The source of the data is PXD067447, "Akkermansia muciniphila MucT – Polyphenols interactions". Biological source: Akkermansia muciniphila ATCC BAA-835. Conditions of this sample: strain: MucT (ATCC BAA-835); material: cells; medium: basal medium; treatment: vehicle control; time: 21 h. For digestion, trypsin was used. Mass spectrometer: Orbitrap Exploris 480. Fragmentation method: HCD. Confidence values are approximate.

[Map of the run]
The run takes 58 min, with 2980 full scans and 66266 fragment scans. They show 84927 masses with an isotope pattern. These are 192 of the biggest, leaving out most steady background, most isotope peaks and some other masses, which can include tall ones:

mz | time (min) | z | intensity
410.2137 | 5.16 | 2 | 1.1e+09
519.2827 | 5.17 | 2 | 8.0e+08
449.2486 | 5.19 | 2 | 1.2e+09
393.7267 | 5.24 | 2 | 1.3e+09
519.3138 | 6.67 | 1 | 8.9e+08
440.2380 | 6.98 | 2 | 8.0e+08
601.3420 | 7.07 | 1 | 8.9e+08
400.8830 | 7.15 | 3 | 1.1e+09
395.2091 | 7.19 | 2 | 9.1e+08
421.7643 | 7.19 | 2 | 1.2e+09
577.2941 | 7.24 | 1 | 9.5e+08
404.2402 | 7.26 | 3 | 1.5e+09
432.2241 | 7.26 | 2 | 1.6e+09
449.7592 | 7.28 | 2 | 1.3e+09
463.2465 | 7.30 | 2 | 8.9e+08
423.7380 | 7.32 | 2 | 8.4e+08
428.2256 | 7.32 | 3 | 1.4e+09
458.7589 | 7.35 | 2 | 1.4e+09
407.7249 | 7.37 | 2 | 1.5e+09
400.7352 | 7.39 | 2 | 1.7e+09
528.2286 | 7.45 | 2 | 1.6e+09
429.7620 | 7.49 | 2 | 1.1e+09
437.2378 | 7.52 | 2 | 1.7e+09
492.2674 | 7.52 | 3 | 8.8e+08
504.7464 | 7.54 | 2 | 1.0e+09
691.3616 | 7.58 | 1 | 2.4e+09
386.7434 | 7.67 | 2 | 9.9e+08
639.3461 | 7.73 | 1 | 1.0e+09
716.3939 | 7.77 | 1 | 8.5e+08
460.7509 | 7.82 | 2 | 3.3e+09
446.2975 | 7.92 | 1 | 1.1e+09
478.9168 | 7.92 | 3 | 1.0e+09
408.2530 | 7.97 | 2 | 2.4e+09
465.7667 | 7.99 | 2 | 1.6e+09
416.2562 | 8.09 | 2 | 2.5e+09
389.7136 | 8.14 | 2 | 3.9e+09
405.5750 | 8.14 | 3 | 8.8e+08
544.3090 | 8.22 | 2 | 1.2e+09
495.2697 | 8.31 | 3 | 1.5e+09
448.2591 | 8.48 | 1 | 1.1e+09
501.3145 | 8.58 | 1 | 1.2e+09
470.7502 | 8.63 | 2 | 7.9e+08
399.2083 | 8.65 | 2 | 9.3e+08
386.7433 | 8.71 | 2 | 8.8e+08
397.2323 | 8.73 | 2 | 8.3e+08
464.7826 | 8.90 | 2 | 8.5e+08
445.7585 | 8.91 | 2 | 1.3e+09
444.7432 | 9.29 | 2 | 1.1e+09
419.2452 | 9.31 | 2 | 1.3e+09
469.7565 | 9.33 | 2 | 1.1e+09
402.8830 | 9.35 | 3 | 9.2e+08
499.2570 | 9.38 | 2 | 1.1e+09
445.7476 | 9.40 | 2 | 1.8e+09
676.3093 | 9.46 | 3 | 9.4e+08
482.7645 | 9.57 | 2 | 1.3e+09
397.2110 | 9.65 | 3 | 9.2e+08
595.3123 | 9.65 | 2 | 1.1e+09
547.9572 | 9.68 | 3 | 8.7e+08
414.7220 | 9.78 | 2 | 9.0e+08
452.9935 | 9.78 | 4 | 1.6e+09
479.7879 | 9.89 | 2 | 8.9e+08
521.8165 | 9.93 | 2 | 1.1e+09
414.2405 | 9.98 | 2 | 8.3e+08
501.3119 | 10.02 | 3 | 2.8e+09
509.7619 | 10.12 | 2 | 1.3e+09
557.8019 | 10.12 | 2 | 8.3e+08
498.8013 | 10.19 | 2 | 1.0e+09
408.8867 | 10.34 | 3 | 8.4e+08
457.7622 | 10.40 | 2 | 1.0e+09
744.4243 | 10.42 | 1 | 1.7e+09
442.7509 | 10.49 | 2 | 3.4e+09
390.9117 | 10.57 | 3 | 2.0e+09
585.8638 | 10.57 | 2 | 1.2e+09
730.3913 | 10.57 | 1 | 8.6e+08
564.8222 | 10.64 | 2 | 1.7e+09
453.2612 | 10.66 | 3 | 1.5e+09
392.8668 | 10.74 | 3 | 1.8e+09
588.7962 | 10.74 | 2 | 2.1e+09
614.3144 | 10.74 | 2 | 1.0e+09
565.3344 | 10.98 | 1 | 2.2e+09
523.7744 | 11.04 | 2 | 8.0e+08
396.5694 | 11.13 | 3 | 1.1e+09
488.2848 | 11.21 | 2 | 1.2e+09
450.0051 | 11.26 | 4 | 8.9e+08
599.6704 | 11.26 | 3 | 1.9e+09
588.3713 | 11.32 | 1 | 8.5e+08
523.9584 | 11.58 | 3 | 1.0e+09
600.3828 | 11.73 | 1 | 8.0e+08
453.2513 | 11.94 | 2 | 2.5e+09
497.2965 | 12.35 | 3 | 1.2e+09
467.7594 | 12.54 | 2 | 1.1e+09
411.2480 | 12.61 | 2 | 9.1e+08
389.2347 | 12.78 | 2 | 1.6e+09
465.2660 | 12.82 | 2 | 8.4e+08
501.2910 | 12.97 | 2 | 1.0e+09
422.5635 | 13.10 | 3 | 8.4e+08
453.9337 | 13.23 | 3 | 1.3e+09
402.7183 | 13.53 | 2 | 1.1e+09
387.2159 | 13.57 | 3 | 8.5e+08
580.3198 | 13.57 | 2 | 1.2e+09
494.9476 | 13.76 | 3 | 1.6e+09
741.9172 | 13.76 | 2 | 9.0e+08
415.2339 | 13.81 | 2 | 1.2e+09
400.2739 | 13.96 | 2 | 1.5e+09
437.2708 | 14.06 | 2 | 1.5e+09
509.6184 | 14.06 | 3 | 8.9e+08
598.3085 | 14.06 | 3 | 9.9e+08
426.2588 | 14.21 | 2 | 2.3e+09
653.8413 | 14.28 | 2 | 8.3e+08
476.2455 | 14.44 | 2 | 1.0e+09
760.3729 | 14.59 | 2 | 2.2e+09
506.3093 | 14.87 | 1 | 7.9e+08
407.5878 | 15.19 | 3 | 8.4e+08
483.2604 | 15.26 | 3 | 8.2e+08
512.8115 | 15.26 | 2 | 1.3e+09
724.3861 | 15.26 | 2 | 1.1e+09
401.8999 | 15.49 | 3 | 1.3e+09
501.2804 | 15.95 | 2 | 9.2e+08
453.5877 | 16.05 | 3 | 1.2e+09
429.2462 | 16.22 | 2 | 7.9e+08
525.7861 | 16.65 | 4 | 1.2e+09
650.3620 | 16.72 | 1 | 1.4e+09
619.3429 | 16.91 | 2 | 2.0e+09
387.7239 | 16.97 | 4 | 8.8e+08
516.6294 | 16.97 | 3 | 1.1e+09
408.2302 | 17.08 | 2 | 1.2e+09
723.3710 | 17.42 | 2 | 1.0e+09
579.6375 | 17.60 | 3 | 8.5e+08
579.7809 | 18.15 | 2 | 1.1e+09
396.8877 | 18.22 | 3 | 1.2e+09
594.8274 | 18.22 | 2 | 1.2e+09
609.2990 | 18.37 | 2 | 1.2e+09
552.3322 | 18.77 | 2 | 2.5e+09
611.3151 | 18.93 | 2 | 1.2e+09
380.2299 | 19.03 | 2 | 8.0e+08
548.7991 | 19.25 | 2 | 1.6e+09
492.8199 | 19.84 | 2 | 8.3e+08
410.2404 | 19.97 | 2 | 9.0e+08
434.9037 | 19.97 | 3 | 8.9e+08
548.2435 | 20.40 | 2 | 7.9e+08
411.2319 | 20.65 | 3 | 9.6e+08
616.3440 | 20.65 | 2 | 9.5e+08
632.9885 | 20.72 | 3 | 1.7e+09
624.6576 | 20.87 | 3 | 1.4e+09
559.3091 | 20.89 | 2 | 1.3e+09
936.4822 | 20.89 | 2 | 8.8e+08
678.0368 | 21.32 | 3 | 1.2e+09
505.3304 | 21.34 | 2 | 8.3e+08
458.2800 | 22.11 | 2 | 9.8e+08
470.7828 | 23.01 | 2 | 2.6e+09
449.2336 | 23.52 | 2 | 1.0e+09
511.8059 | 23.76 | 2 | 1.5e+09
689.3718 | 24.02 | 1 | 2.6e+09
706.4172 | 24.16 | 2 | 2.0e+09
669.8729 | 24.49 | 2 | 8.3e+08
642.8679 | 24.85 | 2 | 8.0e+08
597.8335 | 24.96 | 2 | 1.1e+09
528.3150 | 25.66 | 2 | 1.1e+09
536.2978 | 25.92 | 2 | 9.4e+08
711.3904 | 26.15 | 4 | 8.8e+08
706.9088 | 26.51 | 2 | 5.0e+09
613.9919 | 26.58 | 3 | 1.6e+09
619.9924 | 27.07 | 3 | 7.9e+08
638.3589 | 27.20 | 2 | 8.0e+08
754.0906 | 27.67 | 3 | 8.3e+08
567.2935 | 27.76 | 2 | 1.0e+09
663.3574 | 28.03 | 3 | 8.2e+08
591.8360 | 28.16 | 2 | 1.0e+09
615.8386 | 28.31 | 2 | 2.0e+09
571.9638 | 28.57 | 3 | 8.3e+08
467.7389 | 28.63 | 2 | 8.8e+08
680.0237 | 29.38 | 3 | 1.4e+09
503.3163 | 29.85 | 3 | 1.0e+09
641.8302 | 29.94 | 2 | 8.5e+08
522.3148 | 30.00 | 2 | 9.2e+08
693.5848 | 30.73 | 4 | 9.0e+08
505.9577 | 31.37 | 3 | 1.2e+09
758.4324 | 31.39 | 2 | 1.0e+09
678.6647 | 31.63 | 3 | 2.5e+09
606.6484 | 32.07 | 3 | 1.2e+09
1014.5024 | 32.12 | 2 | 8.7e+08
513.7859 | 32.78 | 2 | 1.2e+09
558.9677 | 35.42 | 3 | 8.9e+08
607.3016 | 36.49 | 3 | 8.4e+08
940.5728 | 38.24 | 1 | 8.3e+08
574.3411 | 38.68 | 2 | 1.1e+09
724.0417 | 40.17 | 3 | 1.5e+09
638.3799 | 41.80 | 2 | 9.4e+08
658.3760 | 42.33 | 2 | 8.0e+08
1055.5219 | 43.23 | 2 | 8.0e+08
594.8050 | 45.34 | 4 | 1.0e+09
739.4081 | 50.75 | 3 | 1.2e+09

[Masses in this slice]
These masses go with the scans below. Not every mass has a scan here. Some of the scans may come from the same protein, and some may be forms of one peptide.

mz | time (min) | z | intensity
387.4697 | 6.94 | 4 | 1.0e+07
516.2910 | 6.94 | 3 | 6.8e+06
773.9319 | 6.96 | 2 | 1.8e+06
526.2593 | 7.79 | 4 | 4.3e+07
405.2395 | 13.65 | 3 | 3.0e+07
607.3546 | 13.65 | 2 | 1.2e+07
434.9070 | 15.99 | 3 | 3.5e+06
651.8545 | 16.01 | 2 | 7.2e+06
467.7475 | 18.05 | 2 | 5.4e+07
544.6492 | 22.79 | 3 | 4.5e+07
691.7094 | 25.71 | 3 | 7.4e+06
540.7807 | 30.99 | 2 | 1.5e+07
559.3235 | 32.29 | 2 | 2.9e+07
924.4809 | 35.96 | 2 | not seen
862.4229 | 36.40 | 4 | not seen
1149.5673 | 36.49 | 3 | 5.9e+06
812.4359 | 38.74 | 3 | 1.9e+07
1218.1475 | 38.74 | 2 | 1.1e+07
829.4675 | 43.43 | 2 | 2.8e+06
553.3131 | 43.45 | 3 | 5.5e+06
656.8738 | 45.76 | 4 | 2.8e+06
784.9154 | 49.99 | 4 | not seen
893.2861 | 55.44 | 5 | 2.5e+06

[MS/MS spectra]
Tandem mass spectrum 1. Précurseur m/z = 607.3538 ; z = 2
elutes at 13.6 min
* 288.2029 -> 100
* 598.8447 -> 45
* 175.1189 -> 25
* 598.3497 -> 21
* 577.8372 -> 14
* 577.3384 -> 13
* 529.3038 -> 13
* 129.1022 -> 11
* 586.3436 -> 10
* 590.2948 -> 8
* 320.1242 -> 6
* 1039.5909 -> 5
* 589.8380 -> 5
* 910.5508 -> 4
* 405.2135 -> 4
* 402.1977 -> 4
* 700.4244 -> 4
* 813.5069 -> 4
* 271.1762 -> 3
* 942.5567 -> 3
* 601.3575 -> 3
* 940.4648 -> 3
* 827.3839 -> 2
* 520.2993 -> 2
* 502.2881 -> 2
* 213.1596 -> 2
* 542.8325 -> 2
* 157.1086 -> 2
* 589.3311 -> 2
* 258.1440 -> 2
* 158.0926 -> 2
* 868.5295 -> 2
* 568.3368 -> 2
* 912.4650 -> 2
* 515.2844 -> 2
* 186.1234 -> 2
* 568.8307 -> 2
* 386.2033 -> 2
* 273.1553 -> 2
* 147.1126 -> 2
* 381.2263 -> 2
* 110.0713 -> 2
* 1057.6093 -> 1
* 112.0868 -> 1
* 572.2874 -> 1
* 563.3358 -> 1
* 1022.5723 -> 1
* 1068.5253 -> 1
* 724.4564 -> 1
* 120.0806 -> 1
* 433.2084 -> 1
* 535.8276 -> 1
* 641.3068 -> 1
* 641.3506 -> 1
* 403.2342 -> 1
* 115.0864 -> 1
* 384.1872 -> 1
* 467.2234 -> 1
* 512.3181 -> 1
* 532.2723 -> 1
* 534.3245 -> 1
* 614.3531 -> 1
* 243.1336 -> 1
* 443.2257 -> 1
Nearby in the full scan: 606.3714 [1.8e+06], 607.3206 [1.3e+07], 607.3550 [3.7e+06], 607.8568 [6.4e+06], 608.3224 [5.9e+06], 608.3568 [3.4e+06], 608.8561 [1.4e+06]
Peptide call: ELIREIRER - confident, 99%
Source protein: GMP synthase (glutamine-hydrolyzing) (Amuc_0738, B2UQ39)
Marked peaks:
112.0868  imm R-NH3
157.1086  y1-H2O
158.0926  y1-NH3
175.1189  y1
243.1336  b2
512.3181  b4
520.2993  b8^2
534.3245  y8-NH3^2
542.8325  y8^2
598.3497  prec-H2O^2
598.8447  prec-NH3^2
910.5508  b7
1022.5723  b8-NH3
1039.5909  b8

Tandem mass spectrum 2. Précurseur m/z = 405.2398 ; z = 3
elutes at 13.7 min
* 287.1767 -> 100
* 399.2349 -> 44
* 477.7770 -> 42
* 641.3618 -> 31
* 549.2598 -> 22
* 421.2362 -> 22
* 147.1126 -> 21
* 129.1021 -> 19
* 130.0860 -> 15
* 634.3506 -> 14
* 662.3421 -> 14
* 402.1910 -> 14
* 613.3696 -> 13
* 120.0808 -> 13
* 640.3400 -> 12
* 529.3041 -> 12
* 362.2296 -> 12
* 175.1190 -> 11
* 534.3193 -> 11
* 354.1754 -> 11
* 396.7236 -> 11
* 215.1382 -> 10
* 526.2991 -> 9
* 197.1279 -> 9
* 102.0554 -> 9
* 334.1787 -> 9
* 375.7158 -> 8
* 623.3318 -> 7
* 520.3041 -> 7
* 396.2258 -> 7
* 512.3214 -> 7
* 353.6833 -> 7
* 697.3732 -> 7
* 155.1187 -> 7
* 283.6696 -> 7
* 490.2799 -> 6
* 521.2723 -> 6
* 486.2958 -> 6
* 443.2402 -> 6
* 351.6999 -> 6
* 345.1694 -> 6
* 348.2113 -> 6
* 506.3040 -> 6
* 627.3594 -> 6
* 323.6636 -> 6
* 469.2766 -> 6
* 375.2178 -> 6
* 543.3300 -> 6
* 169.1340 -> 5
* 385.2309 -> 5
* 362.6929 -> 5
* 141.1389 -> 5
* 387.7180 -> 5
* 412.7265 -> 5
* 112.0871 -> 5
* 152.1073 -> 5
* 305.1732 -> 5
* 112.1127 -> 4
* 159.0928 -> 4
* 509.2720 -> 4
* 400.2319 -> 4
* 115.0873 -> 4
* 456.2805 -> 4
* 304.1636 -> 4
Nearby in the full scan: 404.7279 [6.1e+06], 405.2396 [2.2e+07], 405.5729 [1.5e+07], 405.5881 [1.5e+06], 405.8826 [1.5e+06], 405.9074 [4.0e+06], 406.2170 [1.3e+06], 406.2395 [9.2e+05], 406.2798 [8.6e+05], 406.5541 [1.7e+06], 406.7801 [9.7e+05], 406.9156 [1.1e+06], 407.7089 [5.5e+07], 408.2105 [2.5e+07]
Same neutral mass as scan 1, in a different charge state and at about the same time. Shared peaks include scan 1's b4, b8^2 and y1.
Peptide call: ELIREIRER - fairly confident, 90%
Source protein: GMP synthase (glutamine-hydrolyzing) (Amuc_0738, B2UQ39)
Marked peaks:
102.0554  a1
112.0871  imm R-NH3
175.1190  y1
215.1382  a2
287.1767  y4^2
304.1636  y2
351.6999  y5^2
399.2349  prec-H2O^3
421.2362  y6-NH3^2
443.2402  y3-NH3
477.7770  y7-NH3^2
486.2958  y7^2
512.3214  b4
520.3041  b8^2
534.3193  y8-NH3^2
613.3696  a5
641.3618  b5

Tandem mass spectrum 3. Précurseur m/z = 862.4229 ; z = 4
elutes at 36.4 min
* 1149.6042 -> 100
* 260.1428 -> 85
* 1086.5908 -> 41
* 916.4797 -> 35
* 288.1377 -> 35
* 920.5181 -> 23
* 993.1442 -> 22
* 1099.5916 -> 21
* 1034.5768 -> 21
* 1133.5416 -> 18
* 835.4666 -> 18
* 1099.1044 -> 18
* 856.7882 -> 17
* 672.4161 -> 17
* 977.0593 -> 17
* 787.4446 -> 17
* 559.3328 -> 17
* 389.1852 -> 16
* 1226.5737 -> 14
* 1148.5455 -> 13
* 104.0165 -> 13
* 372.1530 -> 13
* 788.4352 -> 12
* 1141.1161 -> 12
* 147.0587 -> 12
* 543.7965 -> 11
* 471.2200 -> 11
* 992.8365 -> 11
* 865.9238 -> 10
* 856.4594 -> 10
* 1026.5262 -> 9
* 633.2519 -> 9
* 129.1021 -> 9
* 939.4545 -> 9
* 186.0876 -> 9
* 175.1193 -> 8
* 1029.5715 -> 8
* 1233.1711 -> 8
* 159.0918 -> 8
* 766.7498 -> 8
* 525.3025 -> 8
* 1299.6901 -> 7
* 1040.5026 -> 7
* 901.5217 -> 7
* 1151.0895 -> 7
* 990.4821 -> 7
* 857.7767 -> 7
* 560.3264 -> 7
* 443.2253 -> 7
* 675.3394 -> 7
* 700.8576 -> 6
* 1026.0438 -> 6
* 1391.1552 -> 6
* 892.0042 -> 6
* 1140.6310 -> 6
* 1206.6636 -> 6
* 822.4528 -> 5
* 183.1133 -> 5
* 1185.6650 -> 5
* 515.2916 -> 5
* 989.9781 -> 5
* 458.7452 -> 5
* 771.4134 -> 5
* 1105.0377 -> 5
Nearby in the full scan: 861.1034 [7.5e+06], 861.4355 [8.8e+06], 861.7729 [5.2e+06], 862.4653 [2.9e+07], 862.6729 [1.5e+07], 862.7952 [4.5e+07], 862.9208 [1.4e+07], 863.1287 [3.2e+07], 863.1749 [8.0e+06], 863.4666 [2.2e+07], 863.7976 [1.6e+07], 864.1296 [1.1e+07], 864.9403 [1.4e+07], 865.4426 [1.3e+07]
Peptide call: NAEGVPVSLQWGETTFGIQFHPEVTHSHEGR - fairly confident, 90%
Source protein: GMP synthase (glutamine-hydrolyzing) (Amuc_0738, B2UQ39)
Marked peaks:
159.0918  imm W
175.1193  y1
186.0876  b2
372.1530  b4
443.2253  a5
471.2200  b5
865.9238  y15^2
939.4545  y16^2
989.9781  y17^2
990.4821  y17^2 iso1
992.8365  y26^3
1040.5026  y18^2
1105.0377  y19^2
1133.5416  y20^2
1148.5455  y10
1226.5737  y21^2

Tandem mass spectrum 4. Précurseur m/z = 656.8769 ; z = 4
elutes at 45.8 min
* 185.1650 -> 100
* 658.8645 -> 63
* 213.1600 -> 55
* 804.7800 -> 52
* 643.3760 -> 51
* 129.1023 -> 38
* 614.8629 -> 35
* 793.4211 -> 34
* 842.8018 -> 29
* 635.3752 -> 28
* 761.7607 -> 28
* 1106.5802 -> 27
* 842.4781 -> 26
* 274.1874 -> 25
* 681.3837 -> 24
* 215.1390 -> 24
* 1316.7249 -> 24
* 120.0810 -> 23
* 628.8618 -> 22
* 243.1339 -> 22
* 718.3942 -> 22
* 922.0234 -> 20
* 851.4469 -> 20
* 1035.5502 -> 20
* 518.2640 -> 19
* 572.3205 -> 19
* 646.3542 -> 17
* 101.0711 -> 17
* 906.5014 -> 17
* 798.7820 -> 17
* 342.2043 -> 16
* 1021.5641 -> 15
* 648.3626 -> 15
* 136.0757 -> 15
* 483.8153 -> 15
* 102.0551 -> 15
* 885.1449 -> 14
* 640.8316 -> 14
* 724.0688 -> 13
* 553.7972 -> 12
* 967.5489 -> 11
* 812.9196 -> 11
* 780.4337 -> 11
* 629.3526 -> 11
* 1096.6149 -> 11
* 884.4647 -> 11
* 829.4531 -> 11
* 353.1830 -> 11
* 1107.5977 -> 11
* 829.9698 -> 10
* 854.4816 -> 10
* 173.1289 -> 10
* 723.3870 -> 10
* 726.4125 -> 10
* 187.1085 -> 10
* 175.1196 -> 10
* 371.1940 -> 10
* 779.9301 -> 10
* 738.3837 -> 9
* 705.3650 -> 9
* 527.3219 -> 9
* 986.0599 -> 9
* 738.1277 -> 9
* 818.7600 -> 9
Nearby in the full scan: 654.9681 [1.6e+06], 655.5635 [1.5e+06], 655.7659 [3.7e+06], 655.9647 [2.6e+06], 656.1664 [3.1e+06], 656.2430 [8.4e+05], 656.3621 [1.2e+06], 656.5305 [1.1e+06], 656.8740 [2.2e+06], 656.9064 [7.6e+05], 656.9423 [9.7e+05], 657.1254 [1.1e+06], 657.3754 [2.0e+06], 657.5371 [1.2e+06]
Peptide call: VLELQAQGKVLEPLAELFKDEVR - fairly confident, 90%
Source protein: GMP synthase (glutamine-hydrolyzing) (Amuc_0738, B2UQ39)
Marked peaks:
101.0711  imm Q
102.0551  imm E
120.0810  imm F
175.1196  y1
185.1650  a2
213.1600  b2
215.1390  internal LE-CO
243.1339  internal LE
274.1874  y2
342.2043  b3
353.1830  internal ELQ-H2O
371.1940  internal ELQ
518.2640  y4
553.7972  y9^2
646.3542  y5
658.8645  y11^2
681.3837  y18^3
723.3870  y12^2
724.0688  y19^3
761.7607  y20^3
779.9301  y13^2
780.4337  y13^2 iso1
793.4211  y6
804.7800  y21^3
829.4531  y14^2
842.4781  y22^3
906.5014  y7
922.0234  y16^2
967.5489  b9
986.0599  y17^2
1021.5641  y18^2
1035.5502  y8
1106.5802  y9
1316.7249  y11

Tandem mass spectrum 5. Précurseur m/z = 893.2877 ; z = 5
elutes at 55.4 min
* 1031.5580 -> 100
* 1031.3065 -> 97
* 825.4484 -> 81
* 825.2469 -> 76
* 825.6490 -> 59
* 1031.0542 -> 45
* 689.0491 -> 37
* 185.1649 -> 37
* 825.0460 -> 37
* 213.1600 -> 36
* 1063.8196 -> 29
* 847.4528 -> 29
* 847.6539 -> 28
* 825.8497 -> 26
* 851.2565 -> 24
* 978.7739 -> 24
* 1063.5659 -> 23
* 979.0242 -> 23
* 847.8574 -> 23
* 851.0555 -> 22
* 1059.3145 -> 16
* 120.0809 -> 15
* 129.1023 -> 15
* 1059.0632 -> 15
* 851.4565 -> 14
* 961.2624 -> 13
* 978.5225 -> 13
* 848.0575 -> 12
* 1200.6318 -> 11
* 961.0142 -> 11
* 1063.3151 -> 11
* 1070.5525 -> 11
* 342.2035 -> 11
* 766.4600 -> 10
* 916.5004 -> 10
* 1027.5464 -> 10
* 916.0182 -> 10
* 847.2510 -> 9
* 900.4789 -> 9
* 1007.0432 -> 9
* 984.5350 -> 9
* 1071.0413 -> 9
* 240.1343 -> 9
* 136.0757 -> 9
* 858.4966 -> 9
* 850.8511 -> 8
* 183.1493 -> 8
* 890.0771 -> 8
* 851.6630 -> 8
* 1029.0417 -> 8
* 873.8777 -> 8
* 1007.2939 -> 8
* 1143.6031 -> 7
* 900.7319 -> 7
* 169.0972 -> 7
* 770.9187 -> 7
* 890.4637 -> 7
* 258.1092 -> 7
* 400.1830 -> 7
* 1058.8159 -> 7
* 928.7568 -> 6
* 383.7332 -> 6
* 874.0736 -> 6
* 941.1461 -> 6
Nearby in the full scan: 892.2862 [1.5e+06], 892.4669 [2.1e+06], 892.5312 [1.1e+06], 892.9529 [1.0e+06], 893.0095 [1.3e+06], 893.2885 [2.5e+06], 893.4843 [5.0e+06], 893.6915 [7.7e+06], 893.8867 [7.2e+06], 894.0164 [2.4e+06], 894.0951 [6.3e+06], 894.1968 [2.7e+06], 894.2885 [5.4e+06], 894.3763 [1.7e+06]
Peptide call: VLEPLAELFKDEVRELGASMGIPHDILWRHPFPGPGLAVR - tentative, 60%
Source protein: GMP synthase (glutamine-hydrolyzing) (Amuc_0738, B2UQ39), if the peptide is right
Marked peaks:
120.0809  imm F
185.1649  a2
213.1600  b2
342.2035  b3
383.7332  y8^2
689.0491  y18^3
766.4600  y8
825.0460  y37^5
825.2469  y37^5 iso1
825.4484  y37^5 iso2
825.6490  y37^5 iso3
850.8511  y38^5
851.0555  y38^5 iso1
851.2565  y38^5 iso2
851.4565  y38^5 iso3
858.4966  y15^2
916.0182  y16^2
984.5350  y17^2

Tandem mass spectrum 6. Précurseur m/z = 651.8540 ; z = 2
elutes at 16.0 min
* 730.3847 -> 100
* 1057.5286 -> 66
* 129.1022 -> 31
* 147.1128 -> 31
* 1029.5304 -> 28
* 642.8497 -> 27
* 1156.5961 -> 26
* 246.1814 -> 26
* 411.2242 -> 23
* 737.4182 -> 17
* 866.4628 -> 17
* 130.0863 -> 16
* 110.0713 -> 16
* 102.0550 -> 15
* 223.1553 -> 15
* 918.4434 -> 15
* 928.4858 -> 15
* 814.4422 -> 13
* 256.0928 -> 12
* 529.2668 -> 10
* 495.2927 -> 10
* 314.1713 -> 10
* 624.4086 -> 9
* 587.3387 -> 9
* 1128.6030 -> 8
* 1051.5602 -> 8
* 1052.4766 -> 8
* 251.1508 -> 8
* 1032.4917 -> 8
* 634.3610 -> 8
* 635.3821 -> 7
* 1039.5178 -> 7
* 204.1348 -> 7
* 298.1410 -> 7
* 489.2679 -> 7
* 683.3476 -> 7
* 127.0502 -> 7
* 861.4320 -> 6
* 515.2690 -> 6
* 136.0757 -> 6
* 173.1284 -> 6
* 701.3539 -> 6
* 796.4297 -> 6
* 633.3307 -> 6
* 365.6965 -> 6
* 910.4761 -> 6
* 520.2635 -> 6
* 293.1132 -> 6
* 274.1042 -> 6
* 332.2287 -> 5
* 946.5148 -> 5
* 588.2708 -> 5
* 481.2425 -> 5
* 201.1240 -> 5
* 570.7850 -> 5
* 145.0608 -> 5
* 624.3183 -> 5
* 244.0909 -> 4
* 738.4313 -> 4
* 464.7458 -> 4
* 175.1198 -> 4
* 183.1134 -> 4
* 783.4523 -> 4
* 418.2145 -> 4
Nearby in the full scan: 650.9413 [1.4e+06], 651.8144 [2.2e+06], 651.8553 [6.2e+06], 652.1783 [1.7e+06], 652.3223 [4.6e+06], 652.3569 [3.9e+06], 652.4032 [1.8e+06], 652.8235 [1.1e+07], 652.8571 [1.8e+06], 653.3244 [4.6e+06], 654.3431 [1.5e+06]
Peptide call: ETSNRILNEVK - confident, 99%
Source protein: GMP synthase (glutamine-hydrolyzing) (Amuc_0738, B2UQ39)
Marked peaks:
102.0550  a1
129.1022  y1-H2O
130.0863  y1-NH3
147.1128  y1
246.1814  y2
464.7458  b8^2
489.2679  y4
520.2635  b9-H2O^2
529.2668  b9^2
587.3387  y10^2
588.2708  b5
642.8497  prec-H2O^2
683.3476  b6-H2O
701.3539  b6
796.4297  b7-H2O
814.4422  b7
910.4761  b8-H2O
928.4858  b8
1029.5304  a9
1039.5178  b9-H2O
1057.5286  b9
1128.6030  a10
1156.5961  b10
Likely co-fragmented peptide: LSANGMPSASAAAR (2+, m/z 652.32): y1 175.1198, b2 201.1240, y7 633.3307, y8 730.3847, y10 918.4434, y11 1032.4917

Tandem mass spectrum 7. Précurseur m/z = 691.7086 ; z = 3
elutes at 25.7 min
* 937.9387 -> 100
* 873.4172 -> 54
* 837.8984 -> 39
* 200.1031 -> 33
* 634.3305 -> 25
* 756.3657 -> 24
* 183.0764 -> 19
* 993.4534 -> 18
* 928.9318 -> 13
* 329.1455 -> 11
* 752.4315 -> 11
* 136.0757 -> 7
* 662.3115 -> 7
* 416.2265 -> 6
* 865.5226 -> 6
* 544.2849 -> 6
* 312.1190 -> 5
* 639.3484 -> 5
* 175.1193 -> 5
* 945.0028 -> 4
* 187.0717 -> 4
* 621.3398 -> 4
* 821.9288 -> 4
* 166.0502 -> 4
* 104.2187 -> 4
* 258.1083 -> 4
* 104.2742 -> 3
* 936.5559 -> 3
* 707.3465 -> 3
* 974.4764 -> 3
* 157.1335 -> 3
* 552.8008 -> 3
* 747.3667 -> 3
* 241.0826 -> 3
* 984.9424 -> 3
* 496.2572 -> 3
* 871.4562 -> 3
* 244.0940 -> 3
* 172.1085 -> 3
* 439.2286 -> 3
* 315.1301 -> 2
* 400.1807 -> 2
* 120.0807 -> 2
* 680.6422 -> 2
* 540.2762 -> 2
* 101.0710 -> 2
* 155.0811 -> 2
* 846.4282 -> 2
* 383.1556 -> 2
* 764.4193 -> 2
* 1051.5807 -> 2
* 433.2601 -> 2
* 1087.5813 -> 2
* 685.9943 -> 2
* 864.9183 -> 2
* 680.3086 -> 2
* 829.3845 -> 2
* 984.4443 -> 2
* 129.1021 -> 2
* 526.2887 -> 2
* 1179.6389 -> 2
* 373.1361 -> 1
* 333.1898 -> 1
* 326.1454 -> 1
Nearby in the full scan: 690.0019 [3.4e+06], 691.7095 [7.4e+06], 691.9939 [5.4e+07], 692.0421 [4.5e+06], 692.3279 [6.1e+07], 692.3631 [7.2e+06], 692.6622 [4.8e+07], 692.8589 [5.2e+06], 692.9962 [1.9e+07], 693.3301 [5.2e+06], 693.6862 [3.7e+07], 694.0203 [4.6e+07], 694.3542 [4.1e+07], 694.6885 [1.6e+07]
Peptide call: AIFVDNGLLRKNEAEEVR - fairly confident, 90%
Source protein: GMP synthase (glutamine-hydrolyzing) (Amuc_0738, B2UQ39)
Marked peaks:
120.0807  imm F
157.1335  a2
175.1193  y1
764.4193  y13^2
821.9288  y14^2
829.3845  y7-NH3
871.4562  y15^2
945.0028  y16^2
974.4764  y8
Likely co-fragmented peptide: TSHITVILADQEG (2+, m/z 692.36): b3 326.1454, b4 439.2286, b5 540.2762, b6 639.3484, b7 752.4315, b9 936.5559, b10 1051.5807, b11 1179.6389

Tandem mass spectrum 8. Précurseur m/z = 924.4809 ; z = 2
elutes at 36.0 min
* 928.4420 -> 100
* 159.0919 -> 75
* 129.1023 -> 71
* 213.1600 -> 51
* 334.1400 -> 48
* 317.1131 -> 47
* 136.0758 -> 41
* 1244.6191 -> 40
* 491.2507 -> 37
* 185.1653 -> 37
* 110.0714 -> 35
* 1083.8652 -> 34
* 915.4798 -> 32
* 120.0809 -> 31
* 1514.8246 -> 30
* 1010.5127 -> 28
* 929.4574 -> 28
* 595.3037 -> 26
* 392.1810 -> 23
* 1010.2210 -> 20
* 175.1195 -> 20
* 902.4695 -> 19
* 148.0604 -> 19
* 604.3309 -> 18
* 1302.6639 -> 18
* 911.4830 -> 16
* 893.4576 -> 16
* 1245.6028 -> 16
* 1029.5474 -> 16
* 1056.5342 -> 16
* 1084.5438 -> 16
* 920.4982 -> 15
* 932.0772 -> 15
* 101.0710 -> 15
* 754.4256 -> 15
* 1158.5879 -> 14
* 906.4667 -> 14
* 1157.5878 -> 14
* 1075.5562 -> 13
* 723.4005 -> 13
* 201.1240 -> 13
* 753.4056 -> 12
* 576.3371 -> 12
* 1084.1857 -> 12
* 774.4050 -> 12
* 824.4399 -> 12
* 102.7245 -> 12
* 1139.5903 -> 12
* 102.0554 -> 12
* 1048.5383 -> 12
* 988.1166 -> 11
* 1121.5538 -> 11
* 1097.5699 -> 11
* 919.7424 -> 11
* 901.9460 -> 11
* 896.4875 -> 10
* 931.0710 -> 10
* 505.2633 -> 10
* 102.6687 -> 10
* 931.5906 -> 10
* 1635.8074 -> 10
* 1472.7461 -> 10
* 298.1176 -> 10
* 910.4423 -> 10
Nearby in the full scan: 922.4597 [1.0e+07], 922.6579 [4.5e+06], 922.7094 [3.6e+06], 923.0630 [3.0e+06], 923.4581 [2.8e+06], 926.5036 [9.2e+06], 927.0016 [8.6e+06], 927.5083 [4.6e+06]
Peptide call: VLYDISTKPPASIEWE - confident, 99%
Source protein: GMP synthase (glutamine-hydrolyzing) (Amuc_0738, B2UQ39)
Marked peaks:
102.0554  imm E
136.0758  imm Y
148.0604  y1
159.0919  imm W
185.1653  a2
201.1240  internal IS
213.1600  b2
334.1400  y2
392.1810  internal LYD
491.2507  b4
505.2633  internal LYDI
576.3371  a5
604.3309  b5
774.4050  b7-H2O
910.4423  y8-H2O
915.4798  prec-H2O^2
920.4982  b8
928.4420  y8
1056.5342  y9
1139.5903  y10-H2O
1157.5878  y10
1158.5879  y10 iso1
1244.6191  y11
1472.7461  y13
1514.8246  b14
1635.8074  y14

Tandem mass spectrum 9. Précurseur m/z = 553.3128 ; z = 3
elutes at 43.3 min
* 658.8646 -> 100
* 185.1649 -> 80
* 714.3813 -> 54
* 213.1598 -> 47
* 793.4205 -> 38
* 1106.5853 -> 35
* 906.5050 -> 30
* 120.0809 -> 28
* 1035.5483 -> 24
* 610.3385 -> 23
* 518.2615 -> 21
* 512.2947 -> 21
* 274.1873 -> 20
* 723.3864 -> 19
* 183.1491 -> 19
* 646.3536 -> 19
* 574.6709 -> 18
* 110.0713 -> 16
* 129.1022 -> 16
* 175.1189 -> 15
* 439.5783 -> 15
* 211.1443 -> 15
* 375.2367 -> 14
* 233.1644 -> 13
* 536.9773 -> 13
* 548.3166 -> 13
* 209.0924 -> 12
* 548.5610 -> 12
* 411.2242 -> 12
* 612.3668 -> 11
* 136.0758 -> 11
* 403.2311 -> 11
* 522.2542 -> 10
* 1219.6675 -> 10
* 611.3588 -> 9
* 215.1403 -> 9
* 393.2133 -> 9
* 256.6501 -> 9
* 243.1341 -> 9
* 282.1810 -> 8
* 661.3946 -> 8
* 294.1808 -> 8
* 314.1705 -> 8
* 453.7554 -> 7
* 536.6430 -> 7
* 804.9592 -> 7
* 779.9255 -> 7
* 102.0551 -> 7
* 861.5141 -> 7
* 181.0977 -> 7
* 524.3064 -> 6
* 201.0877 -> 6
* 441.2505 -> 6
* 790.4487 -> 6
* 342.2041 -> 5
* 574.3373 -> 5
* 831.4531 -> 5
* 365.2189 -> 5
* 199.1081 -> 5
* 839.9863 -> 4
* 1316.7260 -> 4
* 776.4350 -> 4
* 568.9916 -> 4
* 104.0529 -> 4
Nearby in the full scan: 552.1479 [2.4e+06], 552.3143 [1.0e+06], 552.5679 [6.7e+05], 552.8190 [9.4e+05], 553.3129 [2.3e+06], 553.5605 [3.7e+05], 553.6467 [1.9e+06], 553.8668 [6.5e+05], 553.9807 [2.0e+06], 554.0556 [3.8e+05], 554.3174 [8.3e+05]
Against scan 4, this peptide measures about 966.56 Da lighter. The peaks in common include that scan's y6, y7, y8, y9, y11, y11^2, y12^2 and y13^2. Moved by the same mass, divided by the ion's charge: that scan's y20^3 to 439.5783 (y11^3 here).
Peptide call: VLEPLAELFKDEVR - confident, 99%
Source protein: GMP synthase (glutamine-hydrolyzing) (Amuc_0738, B2UQ39)
Marked peaks:
102.0551  imm E
120.0809  imm F
175.1189  y1
183.1491  internal PL-CO
185.1649  a2
201.0877  internal AE
211.1443  internal PL
213.1598  b2
215.1403  internal LE-CO
243.1341  internal LE
274.1873  y2
282.1810  internal PLA
314.1705  internal LAE
342.2041  b3
403.2311  y3
411.2242  internal EPLA
439.5783  y11^3
453.7554  y7^2
518.2615  y4
524.3064  internal PLAEL
610.3385  y10^2
646.3536  y5
658.8646  y11^2
714.3813  y12-H2O^2
723.3864  y12^2
779.9255  y13^2
793.4205  y6
906.5050  y7
1035.5483  y8
1106.5853  y9
1219.6675  y10
1316.7260  y11

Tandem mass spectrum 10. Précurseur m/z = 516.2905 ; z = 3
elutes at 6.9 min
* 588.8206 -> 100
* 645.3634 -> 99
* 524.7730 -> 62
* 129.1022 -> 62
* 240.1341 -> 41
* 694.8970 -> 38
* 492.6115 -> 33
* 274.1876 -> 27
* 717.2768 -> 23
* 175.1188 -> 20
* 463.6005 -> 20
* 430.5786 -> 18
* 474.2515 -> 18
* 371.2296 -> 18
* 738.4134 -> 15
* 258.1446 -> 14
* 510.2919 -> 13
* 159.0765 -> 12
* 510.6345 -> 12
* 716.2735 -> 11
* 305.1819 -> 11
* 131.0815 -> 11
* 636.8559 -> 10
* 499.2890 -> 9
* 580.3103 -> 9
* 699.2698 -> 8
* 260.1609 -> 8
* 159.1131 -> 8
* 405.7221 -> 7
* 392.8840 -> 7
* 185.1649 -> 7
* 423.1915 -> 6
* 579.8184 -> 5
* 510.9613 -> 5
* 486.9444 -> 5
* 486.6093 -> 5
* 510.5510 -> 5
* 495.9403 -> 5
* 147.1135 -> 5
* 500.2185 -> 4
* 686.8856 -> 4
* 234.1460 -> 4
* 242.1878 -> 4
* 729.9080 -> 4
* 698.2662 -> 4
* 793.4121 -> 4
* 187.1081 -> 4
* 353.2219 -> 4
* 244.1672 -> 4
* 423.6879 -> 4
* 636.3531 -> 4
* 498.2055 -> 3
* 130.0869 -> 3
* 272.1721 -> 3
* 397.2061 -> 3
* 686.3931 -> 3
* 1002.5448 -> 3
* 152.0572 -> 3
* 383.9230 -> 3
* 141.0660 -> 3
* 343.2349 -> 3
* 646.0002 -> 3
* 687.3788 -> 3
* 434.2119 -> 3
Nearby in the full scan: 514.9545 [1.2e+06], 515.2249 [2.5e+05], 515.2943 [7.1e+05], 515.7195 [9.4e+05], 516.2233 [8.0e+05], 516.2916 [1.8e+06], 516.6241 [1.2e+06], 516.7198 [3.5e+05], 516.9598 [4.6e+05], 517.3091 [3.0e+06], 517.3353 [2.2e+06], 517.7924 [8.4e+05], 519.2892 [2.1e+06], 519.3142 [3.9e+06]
Peptide call: ASVIKTHHNRVER - confident, 99%
Source protein: GMP synthase (glutamine-hydrolyzing) (Amuc_0738, B2UQ39)
Marked peaks:
131.0815  a2
141.0660  b2-H2O
159.0765  b2
159.1131  internal SV-CO
175.1188  y1
187.1081  internal SV
240.1341  b3-H2O
242.1878  internal IK
258.1446  b3
343.2349  a4
353.2219  b4-H2O
371.2296  b4
397.2061  y6-NH3^2
405.7221  y6^2
430.5786  y10^3
463.6005  y11^3
474.2515  y7^2
492.6115  y12^3
510.2919  prec-H2O^3
524.7730  y8^2
579.8184  y9-H2O^2
580.3103  y9-NH3^2
588.8206  y9^2
636.3531  y10-H2O^2
636.8559  y10-NH3^2
645.3634  y10^2
694.8970  y11^2
738.4134  y12^2
793.4121  y6-NH3

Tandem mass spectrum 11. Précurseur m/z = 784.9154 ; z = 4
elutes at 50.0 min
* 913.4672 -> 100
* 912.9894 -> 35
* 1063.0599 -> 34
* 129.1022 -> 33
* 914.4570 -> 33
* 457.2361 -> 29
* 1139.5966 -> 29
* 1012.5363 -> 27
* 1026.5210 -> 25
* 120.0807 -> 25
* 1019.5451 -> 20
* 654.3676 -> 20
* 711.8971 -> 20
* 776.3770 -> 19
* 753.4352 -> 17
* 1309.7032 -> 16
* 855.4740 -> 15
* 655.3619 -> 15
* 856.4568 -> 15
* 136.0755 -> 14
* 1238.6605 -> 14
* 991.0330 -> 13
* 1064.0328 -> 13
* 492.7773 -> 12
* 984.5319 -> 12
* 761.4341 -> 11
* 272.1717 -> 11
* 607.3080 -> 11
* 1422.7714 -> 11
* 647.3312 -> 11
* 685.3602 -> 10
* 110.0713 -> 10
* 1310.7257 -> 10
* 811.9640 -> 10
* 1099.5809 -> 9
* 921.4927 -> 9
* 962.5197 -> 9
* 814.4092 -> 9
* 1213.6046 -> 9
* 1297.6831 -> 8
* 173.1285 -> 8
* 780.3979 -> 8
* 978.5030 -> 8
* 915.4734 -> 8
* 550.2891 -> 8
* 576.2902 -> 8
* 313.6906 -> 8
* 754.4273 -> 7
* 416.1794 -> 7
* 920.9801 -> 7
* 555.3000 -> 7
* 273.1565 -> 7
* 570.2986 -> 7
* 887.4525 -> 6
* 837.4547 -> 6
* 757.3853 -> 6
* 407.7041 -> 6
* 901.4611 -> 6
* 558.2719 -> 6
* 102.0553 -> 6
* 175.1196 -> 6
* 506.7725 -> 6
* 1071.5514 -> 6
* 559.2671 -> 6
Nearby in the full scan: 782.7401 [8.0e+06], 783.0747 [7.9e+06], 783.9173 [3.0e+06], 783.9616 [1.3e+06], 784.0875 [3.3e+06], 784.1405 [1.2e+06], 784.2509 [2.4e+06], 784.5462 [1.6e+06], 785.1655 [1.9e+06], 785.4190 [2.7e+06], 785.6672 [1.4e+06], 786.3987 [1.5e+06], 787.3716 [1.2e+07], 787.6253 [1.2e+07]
Peptide call: VGNRQVVCGVSGGVDSTVLAVLLHEAGVNMR - confident, 99%
Source protein: GMP synthase (glutamine-hydrolyzing) (Amuc_0738, B2UQ39)
Marked peaks:
102.0553  imm E
110.0713  imm H
129.1022  a2
175.1196  y1
457.2361  b9^2
506.7725  b10^2
550.2891  b11^2
555.3000  b5
559.2671  y5-NH3
570.2986  y10^2
576.2902  y5
607.3080  b13^2
647.3312  y6
654.3676  b6
655.3619  y12^2
711.8971  y13^2
753.4352  b7
761.4341  y14^2
776.3770  y7
780.3979  prec-H2O^4
811.9640  y15^2
855.4740  y16^2
856.4568  b8
912.9894  y17^2
913.4672  b9
914.4570  b19^2
962.5197  y18^2
991.0330  y19^2
1012.5363  b10
1019.5451  y20^2
1026.5210  y9
1063.0599  y21^2
1099.5809  b11
1139.5966  y10
1213.6046  b13
1238.6605  y11
1309.7032  y12
1422.7714  y13

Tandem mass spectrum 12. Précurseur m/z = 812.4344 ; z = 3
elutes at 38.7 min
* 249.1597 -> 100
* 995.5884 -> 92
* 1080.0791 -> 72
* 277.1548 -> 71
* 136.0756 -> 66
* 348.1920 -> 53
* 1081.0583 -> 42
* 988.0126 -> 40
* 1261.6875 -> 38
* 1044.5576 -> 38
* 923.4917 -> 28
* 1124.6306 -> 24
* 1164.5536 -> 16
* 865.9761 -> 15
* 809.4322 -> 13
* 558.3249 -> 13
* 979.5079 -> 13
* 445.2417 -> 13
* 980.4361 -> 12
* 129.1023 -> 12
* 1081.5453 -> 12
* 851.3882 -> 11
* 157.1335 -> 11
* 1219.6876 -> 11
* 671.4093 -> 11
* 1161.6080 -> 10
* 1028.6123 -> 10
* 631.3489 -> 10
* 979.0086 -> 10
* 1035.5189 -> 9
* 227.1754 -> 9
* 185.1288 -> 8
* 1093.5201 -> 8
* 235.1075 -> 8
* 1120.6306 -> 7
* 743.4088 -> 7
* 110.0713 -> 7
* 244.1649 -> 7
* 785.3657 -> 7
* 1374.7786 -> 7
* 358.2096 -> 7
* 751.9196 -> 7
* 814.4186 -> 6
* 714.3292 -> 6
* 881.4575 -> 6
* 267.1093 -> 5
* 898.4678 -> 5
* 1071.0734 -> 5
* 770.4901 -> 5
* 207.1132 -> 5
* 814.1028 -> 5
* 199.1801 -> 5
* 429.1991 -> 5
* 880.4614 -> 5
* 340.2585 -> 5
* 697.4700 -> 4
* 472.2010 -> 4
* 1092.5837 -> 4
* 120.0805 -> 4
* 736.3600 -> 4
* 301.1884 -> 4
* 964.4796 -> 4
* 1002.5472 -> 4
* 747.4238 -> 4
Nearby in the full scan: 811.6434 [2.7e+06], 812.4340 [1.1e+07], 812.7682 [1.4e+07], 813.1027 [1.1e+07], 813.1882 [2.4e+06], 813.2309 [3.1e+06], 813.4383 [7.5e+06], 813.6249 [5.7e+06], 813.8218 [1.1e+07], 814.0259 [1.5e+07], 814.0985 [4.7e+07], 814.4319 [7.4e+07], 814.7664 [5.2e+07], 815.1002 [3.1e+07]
Peptide call: LYALEDLDQIHEPGAVILSGGPK - confident, 99%
Source protein: GMP synthase (glutamine-hydrolyzing) (Amuc_0738, B2UQ39)
Marked peaks:
110.0713  imm H
129.1023  y1-H2O
136.0756  imm Y
157.1335  internal AL-CO
185.1288  internal AL
199.1801  internal IL-CO
207.1132  internal YA-CO
227.1754  internal IL
235.1075  internal YA
244.1649  y2
249.1597  a2
267.1093  internal HE
277.1548  b2
301.1884  y3
348.1920  b3
358.2096  y4
429.1991  internal ALED
445.2417  y5
472.2010  internal DLDQ
558.3249  y6
631.3489  y13^2
671.4093  y7
743.4088  y15-NH3^2
751.9196  y15^2
809.4322  y16^2
865.9761  y17^2
923.4917  y18^2
979.0086  y19-H2O^2
979.5079  y19-NH3^2
988.0126  y19^2
995.5884  y11
1044.5576  y20^2
1071.0734  y21-H2O^2
1080.0791  y21^2
1124.6306  y12
1161.6080  y22^2
1261.6875  y13
1374.7786  y14

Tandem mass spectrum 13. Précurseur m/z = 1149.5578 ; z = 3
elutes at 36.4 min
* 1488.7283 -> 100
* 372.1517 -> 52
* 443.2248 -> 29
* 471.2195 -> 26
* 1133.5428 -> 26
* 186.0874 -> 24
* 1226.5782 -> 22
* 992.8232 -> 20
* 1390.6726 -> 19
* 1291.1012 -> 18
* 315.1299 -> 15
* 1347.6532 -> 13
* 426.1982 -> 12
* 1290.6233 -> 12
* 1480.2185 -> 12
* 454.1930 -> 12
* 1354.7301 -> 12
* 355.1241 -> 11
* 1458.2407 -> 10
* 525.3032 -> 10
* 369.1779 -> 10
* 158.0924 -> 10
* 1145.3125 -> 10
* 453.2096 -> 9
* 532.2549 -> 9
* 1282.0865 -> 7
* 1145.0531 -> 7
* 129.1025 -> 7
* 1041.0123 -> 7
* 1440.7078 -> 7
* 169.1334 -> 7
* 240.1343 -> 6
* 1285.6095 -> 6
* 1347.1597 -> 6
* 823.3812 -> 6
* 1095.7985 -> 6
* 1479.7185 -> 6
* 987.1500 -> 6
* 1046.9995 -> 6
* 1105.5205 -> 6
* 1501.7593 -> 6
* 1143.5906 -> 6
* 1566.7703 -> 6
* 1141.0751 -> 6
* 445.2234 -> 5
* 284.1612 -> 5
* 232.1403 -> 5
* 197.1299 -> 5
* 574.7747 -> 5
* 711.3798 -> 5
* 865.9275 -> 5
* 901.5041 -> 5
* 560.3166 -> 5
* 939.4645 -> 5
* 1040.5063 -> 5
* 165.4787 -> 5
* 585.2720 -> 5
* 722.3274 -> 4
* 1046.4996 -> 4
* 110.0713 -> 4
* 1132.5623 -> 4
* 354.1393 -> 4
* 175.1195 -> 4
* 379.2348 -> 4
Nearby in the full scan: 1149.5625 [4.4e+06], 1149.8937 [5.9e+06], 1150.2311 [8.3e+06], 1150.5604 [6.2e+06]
The same neutral mass as scan 3, in a different charge state and at about the same time. Recurring here: that scan's b4, b5, y1, y15^2, y16^2, y18^2, y20^2 and y21^2.
Peptide call: NAEGVPVSLQWGETTFGIQFHPEVTHSHEGR - confident, 99%
Source protein: GMP synthase (glutamine-hydrolyzing) (Amuc_0738, B2UQ39)
Marked peaks:
110.0713  imm H
158.0924  a2
169.1334  internal VP-CO
175.1195  y1
186.0874  b2
197.1299  internal VP
232.1403  y2
284.1612  internal PVS
315.1299  b3
354.1393  b4-H2O
355.1241  b4-NH3
372.1517  b4
443.2248  a5
453.2096  b5-H2O
454.1930  b5-NH3
471.2195  b5
525.3032  internal PVSLQ
574.7747  y10^2
585.2720  y5
711.3798  internal PVSLQW
722.3274  y6
823.3812  y7
865.9275  y15^2
939.4645  y16^2
1040.5063  y18^2
1041.0123  y18^2 iso1
1133.5428  y20^2
1141.0751  b21-H2O^2
1226.5782  y21^2
1282.0865  y22-NH3^2
1285.6095  y11
1290.6233  y22^2
1347.1597  y23^2
1347.6532  y23^2 iso1
1390.6726  y24^2
1479.7185  y26-H2O^2
1480.2185  y26-NH3^2
1488.7283  y26^2
1566.7703  y28^2

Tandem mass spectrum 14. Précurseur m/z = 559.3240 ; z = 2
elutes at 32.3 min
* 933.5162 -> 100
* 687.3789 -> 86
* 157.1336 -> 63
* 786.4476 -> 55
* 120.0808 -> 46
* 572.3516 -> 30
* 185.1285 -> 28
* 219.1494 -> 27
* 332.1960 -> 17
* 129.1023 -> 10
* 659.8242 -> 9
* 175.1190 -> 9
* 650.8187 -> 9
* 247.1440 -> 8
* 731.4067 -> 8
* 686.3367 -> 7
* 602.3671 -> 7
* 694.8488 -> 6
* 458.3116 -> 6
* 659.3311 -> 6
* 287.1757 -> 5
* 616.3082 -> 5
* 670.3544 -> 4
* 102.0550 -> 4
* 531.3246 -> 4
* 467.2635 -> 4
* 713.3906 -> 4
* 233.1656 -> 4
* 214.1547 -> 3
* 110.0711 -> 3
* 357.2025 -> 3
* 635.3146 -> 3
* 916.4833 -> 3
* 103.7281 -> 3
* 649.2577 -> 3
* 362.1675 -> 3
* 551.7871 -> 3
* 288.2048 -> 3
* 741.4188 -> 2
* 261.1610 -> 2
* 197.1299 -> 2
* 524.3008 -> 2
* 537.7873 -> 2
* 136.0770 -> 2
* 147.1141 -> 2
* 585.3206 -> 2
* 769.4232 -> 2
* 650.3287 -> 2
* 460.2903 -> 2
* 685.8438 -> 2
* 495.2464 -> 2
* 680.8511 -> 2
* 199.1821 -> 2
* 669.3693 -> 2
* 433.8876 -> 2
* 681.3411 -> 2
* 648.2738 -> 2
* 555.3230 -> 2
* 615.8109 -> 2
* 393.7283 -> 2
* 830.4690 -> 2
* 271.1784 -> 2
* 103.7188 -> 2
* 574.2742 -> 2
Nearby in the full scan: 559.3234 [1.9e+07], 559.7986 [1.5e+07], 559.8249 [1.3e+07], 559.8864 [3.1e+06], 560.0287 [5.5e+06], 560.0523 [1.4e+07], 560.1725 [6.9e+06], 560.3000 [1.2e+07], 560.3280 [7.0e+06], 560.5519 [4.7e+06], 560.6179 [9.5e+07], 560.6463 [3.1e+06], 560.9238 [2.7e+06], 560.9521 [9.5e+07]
Compared with scan 7, this peptide measures about 955.47 Da lighter. Shared peaks include scan 7's y1. Moved by the same mass, divided by the ion's charge: that scan's y15^2 to 393.7283 (y7^2 here), y16^2 to 467.2635 (y8^2 here).
Peptide call: AIFVDNGLLR - confident, 99%
Source protein: GMP synthase (glutamine-hydrolyzing) (Amuc_0738, B2UQ39)
Marked peaks:
120.0808  imm F
157.1336  a2
175.1190  y1
185.1285  b2
219.1494  internal FV-CO
233.1656  internal IF-CO
247.1440  internal FV
261.1610  internal IF
271.1784  y2-NH3
288.2048  y2
332.1960  b3
393.7283  y7^2
458.3116  y4
467.2635  y8^2
555.3230  y5-NH3
572.3516  y5
669.3693  y6-H2O
670.3544  y6-NH3
687.3789  y6
769.4232  y7-NH3
786.4476  y7
916.4833  y8-NH3
933.5162  y8
Likely co-fragmented peptide: QIDGHDIRAIESAVEAAKNAK (4+, m/z 559.80): y1 147.1141, y4 460.2903, y5 531.3246, y6 602.3671, y7 731.4067, y8 830.4690

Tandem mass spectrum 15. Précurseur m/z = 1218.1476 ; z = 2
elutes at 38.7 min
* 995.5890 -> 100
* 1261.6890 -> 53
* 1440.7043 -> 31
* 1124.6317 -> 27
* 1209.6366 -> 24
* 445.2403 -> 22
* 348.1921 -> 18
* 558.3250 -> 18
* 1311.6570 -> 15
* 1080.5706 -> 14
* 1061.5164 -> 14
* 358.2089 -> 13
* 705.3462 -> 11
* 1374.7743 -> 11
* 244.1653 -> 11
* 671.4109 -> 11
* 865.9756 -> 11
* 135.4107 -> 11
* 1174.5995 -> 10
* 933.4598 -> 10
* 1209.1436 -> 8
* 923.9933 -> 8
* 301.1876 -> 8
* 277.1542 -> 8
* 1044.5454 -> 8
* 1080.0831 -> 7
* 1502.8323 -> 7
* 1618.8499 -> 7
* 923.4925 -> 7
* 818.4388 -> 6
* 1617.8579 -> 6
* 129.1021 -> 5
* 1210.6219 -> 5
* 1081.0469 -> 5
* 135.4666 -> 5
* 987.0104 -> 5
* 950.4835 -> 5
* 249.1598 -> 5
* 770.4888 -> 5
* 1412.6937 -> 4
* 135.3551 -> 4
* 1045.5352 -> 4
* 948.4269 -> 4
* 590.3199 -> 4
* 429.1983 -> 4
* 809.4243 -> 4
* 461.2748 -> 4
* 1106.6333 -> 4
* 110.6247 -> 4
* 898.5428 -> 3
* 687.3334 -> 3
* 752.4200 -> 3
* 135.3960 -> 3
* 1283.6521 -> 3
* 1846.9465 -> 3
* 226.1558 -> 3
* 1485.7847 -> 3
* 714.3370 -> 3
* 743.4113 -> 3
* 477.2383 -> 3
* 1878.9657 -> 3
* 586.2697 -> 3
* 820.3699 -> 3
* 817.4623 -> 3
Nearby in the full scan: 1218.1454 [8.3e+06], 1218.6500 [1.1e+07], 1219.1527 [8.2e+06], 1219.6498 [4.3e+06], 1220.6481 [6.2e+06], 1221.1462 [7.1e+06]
The same neutral mass as scan 12, in a different charge state and at about the same time. Recurring here: scan 12's y11, y12, y13, y14, y17^2, y18^2, y20^2 and y21^2.
Peptide call: LYALEDLDQIHEPGAVILSGGPK - confident, 99%
Source protein: GMP synthase (glutamine-hydrolyzing) (Amuc_0738, B2UQ39)
Marked peaks:
129.1021  y1-H2O
226.1558  y2-H2O
244.1653  y2
249.1598  a2
277.1542  b2
301.1876  y3
348.1921  b3
358.2089  y4
429.1983  internal ALED
445.2403  y5
461.2748  b4
477.2383  internal YALE
558.3250  y6
590.3199  b5
671.4109  y7
687.3334  b6-H2O
705.3462  b6
743.4113  y15-NH3^2
818.4388  b7
865.9756  y17^2
898.5428  y10
923.4925  y18^2
923.9933  y18^2 iso1
933.4598  b8
995.5890  y11
1044.5454  y20^2
1061.5164  b9
1080.0831  y21^2
1124.6317  y12
1174.5995  b10
1209.1436  prec-H2O^2
1209.6366  prec-NH3^2
1261.6890  y13
1311.6570  b11
1374.7743  y14
1440.7043  b12
1502.8323  y15
1617.8579  y16
1618.8499  y16 iso1

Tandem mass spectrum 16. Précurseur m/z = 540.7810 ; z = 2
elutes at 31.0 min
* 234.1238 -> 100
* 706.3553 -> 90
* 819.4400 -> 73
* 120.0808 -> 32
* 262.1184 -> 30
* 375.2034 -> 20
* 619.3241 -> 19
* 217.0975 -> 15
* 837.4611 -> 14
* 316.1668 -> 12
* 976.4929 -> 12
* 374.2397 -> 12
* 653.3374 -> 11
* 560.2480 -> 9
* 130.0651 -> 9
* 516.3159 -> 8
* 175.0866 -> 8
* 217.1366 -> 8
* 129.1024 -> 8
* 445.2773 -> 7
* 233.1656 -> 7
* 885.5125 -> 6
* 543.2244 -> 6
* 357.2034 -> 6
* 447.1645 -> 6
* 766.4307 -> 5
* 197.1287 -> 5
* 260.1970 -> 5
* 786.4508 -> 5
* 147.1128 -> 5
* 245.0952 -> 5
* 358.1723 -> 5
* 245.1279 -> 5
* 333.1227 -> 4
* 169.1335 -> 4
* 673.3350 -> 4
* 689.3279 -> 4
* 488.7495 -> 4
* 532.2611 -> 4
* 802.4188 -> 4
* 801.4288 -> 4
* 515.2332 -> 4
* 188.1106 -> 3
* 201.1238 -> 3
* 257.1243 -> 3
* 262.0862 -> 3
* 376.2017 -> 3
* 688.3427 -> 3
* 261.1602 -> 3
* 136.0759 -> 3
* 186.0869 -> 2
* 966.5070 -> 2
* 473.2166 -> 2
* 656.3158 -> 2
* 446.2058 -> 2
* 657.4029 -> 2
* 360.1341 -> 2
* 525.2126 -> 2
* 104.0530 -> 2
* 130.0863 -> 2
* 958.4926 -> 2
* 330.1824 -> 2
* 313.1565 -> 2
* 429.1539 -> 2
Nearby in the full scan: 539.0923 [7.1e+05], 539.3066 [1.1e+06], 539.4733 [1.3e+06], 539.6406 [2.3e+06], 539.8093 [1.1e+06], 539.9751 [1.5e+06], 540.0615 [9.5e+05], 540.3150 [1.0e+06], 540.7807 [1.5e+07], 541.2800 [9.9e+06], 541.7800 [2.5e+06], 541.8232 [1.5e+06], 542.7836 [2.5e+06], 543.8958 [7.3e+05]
Peptide call: NFLSCAANLK - confident, 99%
Source protein: GMP synthase (glutamine-hydrolyzing) (Amuc_0738, B2UQ39)
Marked peaks:
120.0808  imm F
129.1024  y1-H2O
130.0863  y1-NH3
147.1128  y1
186.0869  internal AN
201.1238  internal LS
233.1656  internal FL-CO
234.1238  a2
245.0952  b2-NH3
257.1243  internal AAN
260.1970  y2
261.1602  internal FL
262.0862  internal SCA
262.1184  b2
333.1227  internal SCAA
358.1723  b3-NH3
360.1341  internal CAAN
374.2397  y3
375.2034  b3
445.2773  y4
516.3159  y5
532.2611  prec-NH3^2
619.3241  y6
688.3427  y7-H2O
689.3279  y7-NH3
706.3553  y7
801.4288  y8-H2O
802.4188  y8-NH3
819.4400  y8
966.5070  y9

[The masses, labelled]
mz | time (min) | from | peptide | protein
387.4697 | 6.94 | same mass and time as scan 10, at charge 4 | ASVIKTHHNRVER | GMP synthase (glutamine-hydrolyzing) (B2UQ39)
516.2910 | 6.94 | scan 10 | ASVIKTHHNRVER | GMP synthase (glutamine-hydrolyzing) (B2UQ39)
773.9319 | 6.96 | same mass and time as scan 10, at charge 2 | ASVIKTHHNRVER | GMP synthase (glutamine-hydrolyzing) (B2UQ39)
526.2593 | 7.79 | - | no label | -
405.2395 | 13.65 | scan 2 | ELIREIRER | GMP synthase (glutamine-hydrolyzing) (B2UQ39)
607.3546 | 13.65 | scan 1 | ELIREIRER | GMP synthase (glutamine-hydrolyzing) (B2UQ39)
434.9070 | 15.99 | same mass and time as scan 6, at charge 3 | ETSNRILNEVK | GMP synthase (glutamine-hydrolyzing) (B2UQ39)
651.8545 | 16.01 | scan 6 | ETSNRILNEVK | GMP synthase (glutamine-hydrolyzing) (B2UQ39)
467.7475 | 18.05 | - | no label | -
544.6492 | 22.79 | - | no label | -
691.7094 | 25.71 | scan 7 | AIFVDNGLLRKNEAEEVR | GMP synthase (glutamine-hydrolyzing) (B2UQ39)
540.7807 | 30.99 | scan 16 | NFLSCAANLK | GMP synthase (glutamine-hydrolyzing) (B2UQ39)
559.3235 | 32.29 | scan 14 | AIFVDNGLLR | GMP synthase (glutamine-hydrolyzing) (B2UQ39)
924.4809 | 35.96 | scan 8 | VLYDISTKPPASIEWE | GMP synthase (glutamine-hydrolyzing) (B2UQ39)
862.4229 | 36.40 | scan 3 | NAEGVPVSLQWGETTFGIQFHPEVTHSHEGR | GMP synthase (glutamine-hydrolyzing) (B2UQ39)
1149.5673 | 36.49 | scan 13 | NAEGVPVSLQWGETTFGIQFHPEVTHSHEGR | GMP synthase (glutamine-hydrolyzing) (B2UQ39)
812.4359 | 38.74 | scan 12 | LYALEDLDQIHEPGAVILSGGPK | GMP synthase (glutamine-hydrolyzing) (B2UQ39)
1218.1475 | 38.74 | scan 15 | LYALEDLDQIHEPGAVILSGGPK | GMP synthase (glutamine-hydrolyzing) (B2UQ39)
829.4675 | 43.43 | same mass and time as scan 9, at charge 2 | VLEPLAELFKDEVR | GMP synthase (glutamine-hydrolyzing) (B2UQ39)
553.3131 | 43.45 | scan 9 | VLEPLAELFKDEVR | GMP synthase (glutamine-hydrolyzing) (B2UQ39)
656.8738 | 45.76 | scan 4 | VLELQAQGKVLEPLAELFKDEVR | GMP synthase (glutamine-hydrolyzing) (B2UQ39)
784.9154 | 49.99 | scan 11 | VGNRQVVCGVSGGVDSTVLAVLLHEAGVNMR | GMP synthase (glutamine-hydrolyzing) (B2UQ39)
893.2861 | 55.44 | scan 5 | VLEPLAELFKDEVRELGASMGIPHDILWRHPFPGPGLAVR (uncertain) | GMP synthase (glutamine-hydrolyzing) (B2UQ39), if the peptide is right

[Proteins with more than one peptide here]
- Scans 1, 2, 3, 4, 6, 7, 8, 9, 10, 11, 12, 13, 14, 15 and 16: 12 peptides of GMP synthase (glutamine-hydrolyzing) (Amuc_0738, B2UQ39). These scans cover residues 33-55, 147-177, 182-191, 201-258, 332-367, 477-487 and 492-507 of its 507 residues. Scan 5 may belong here too.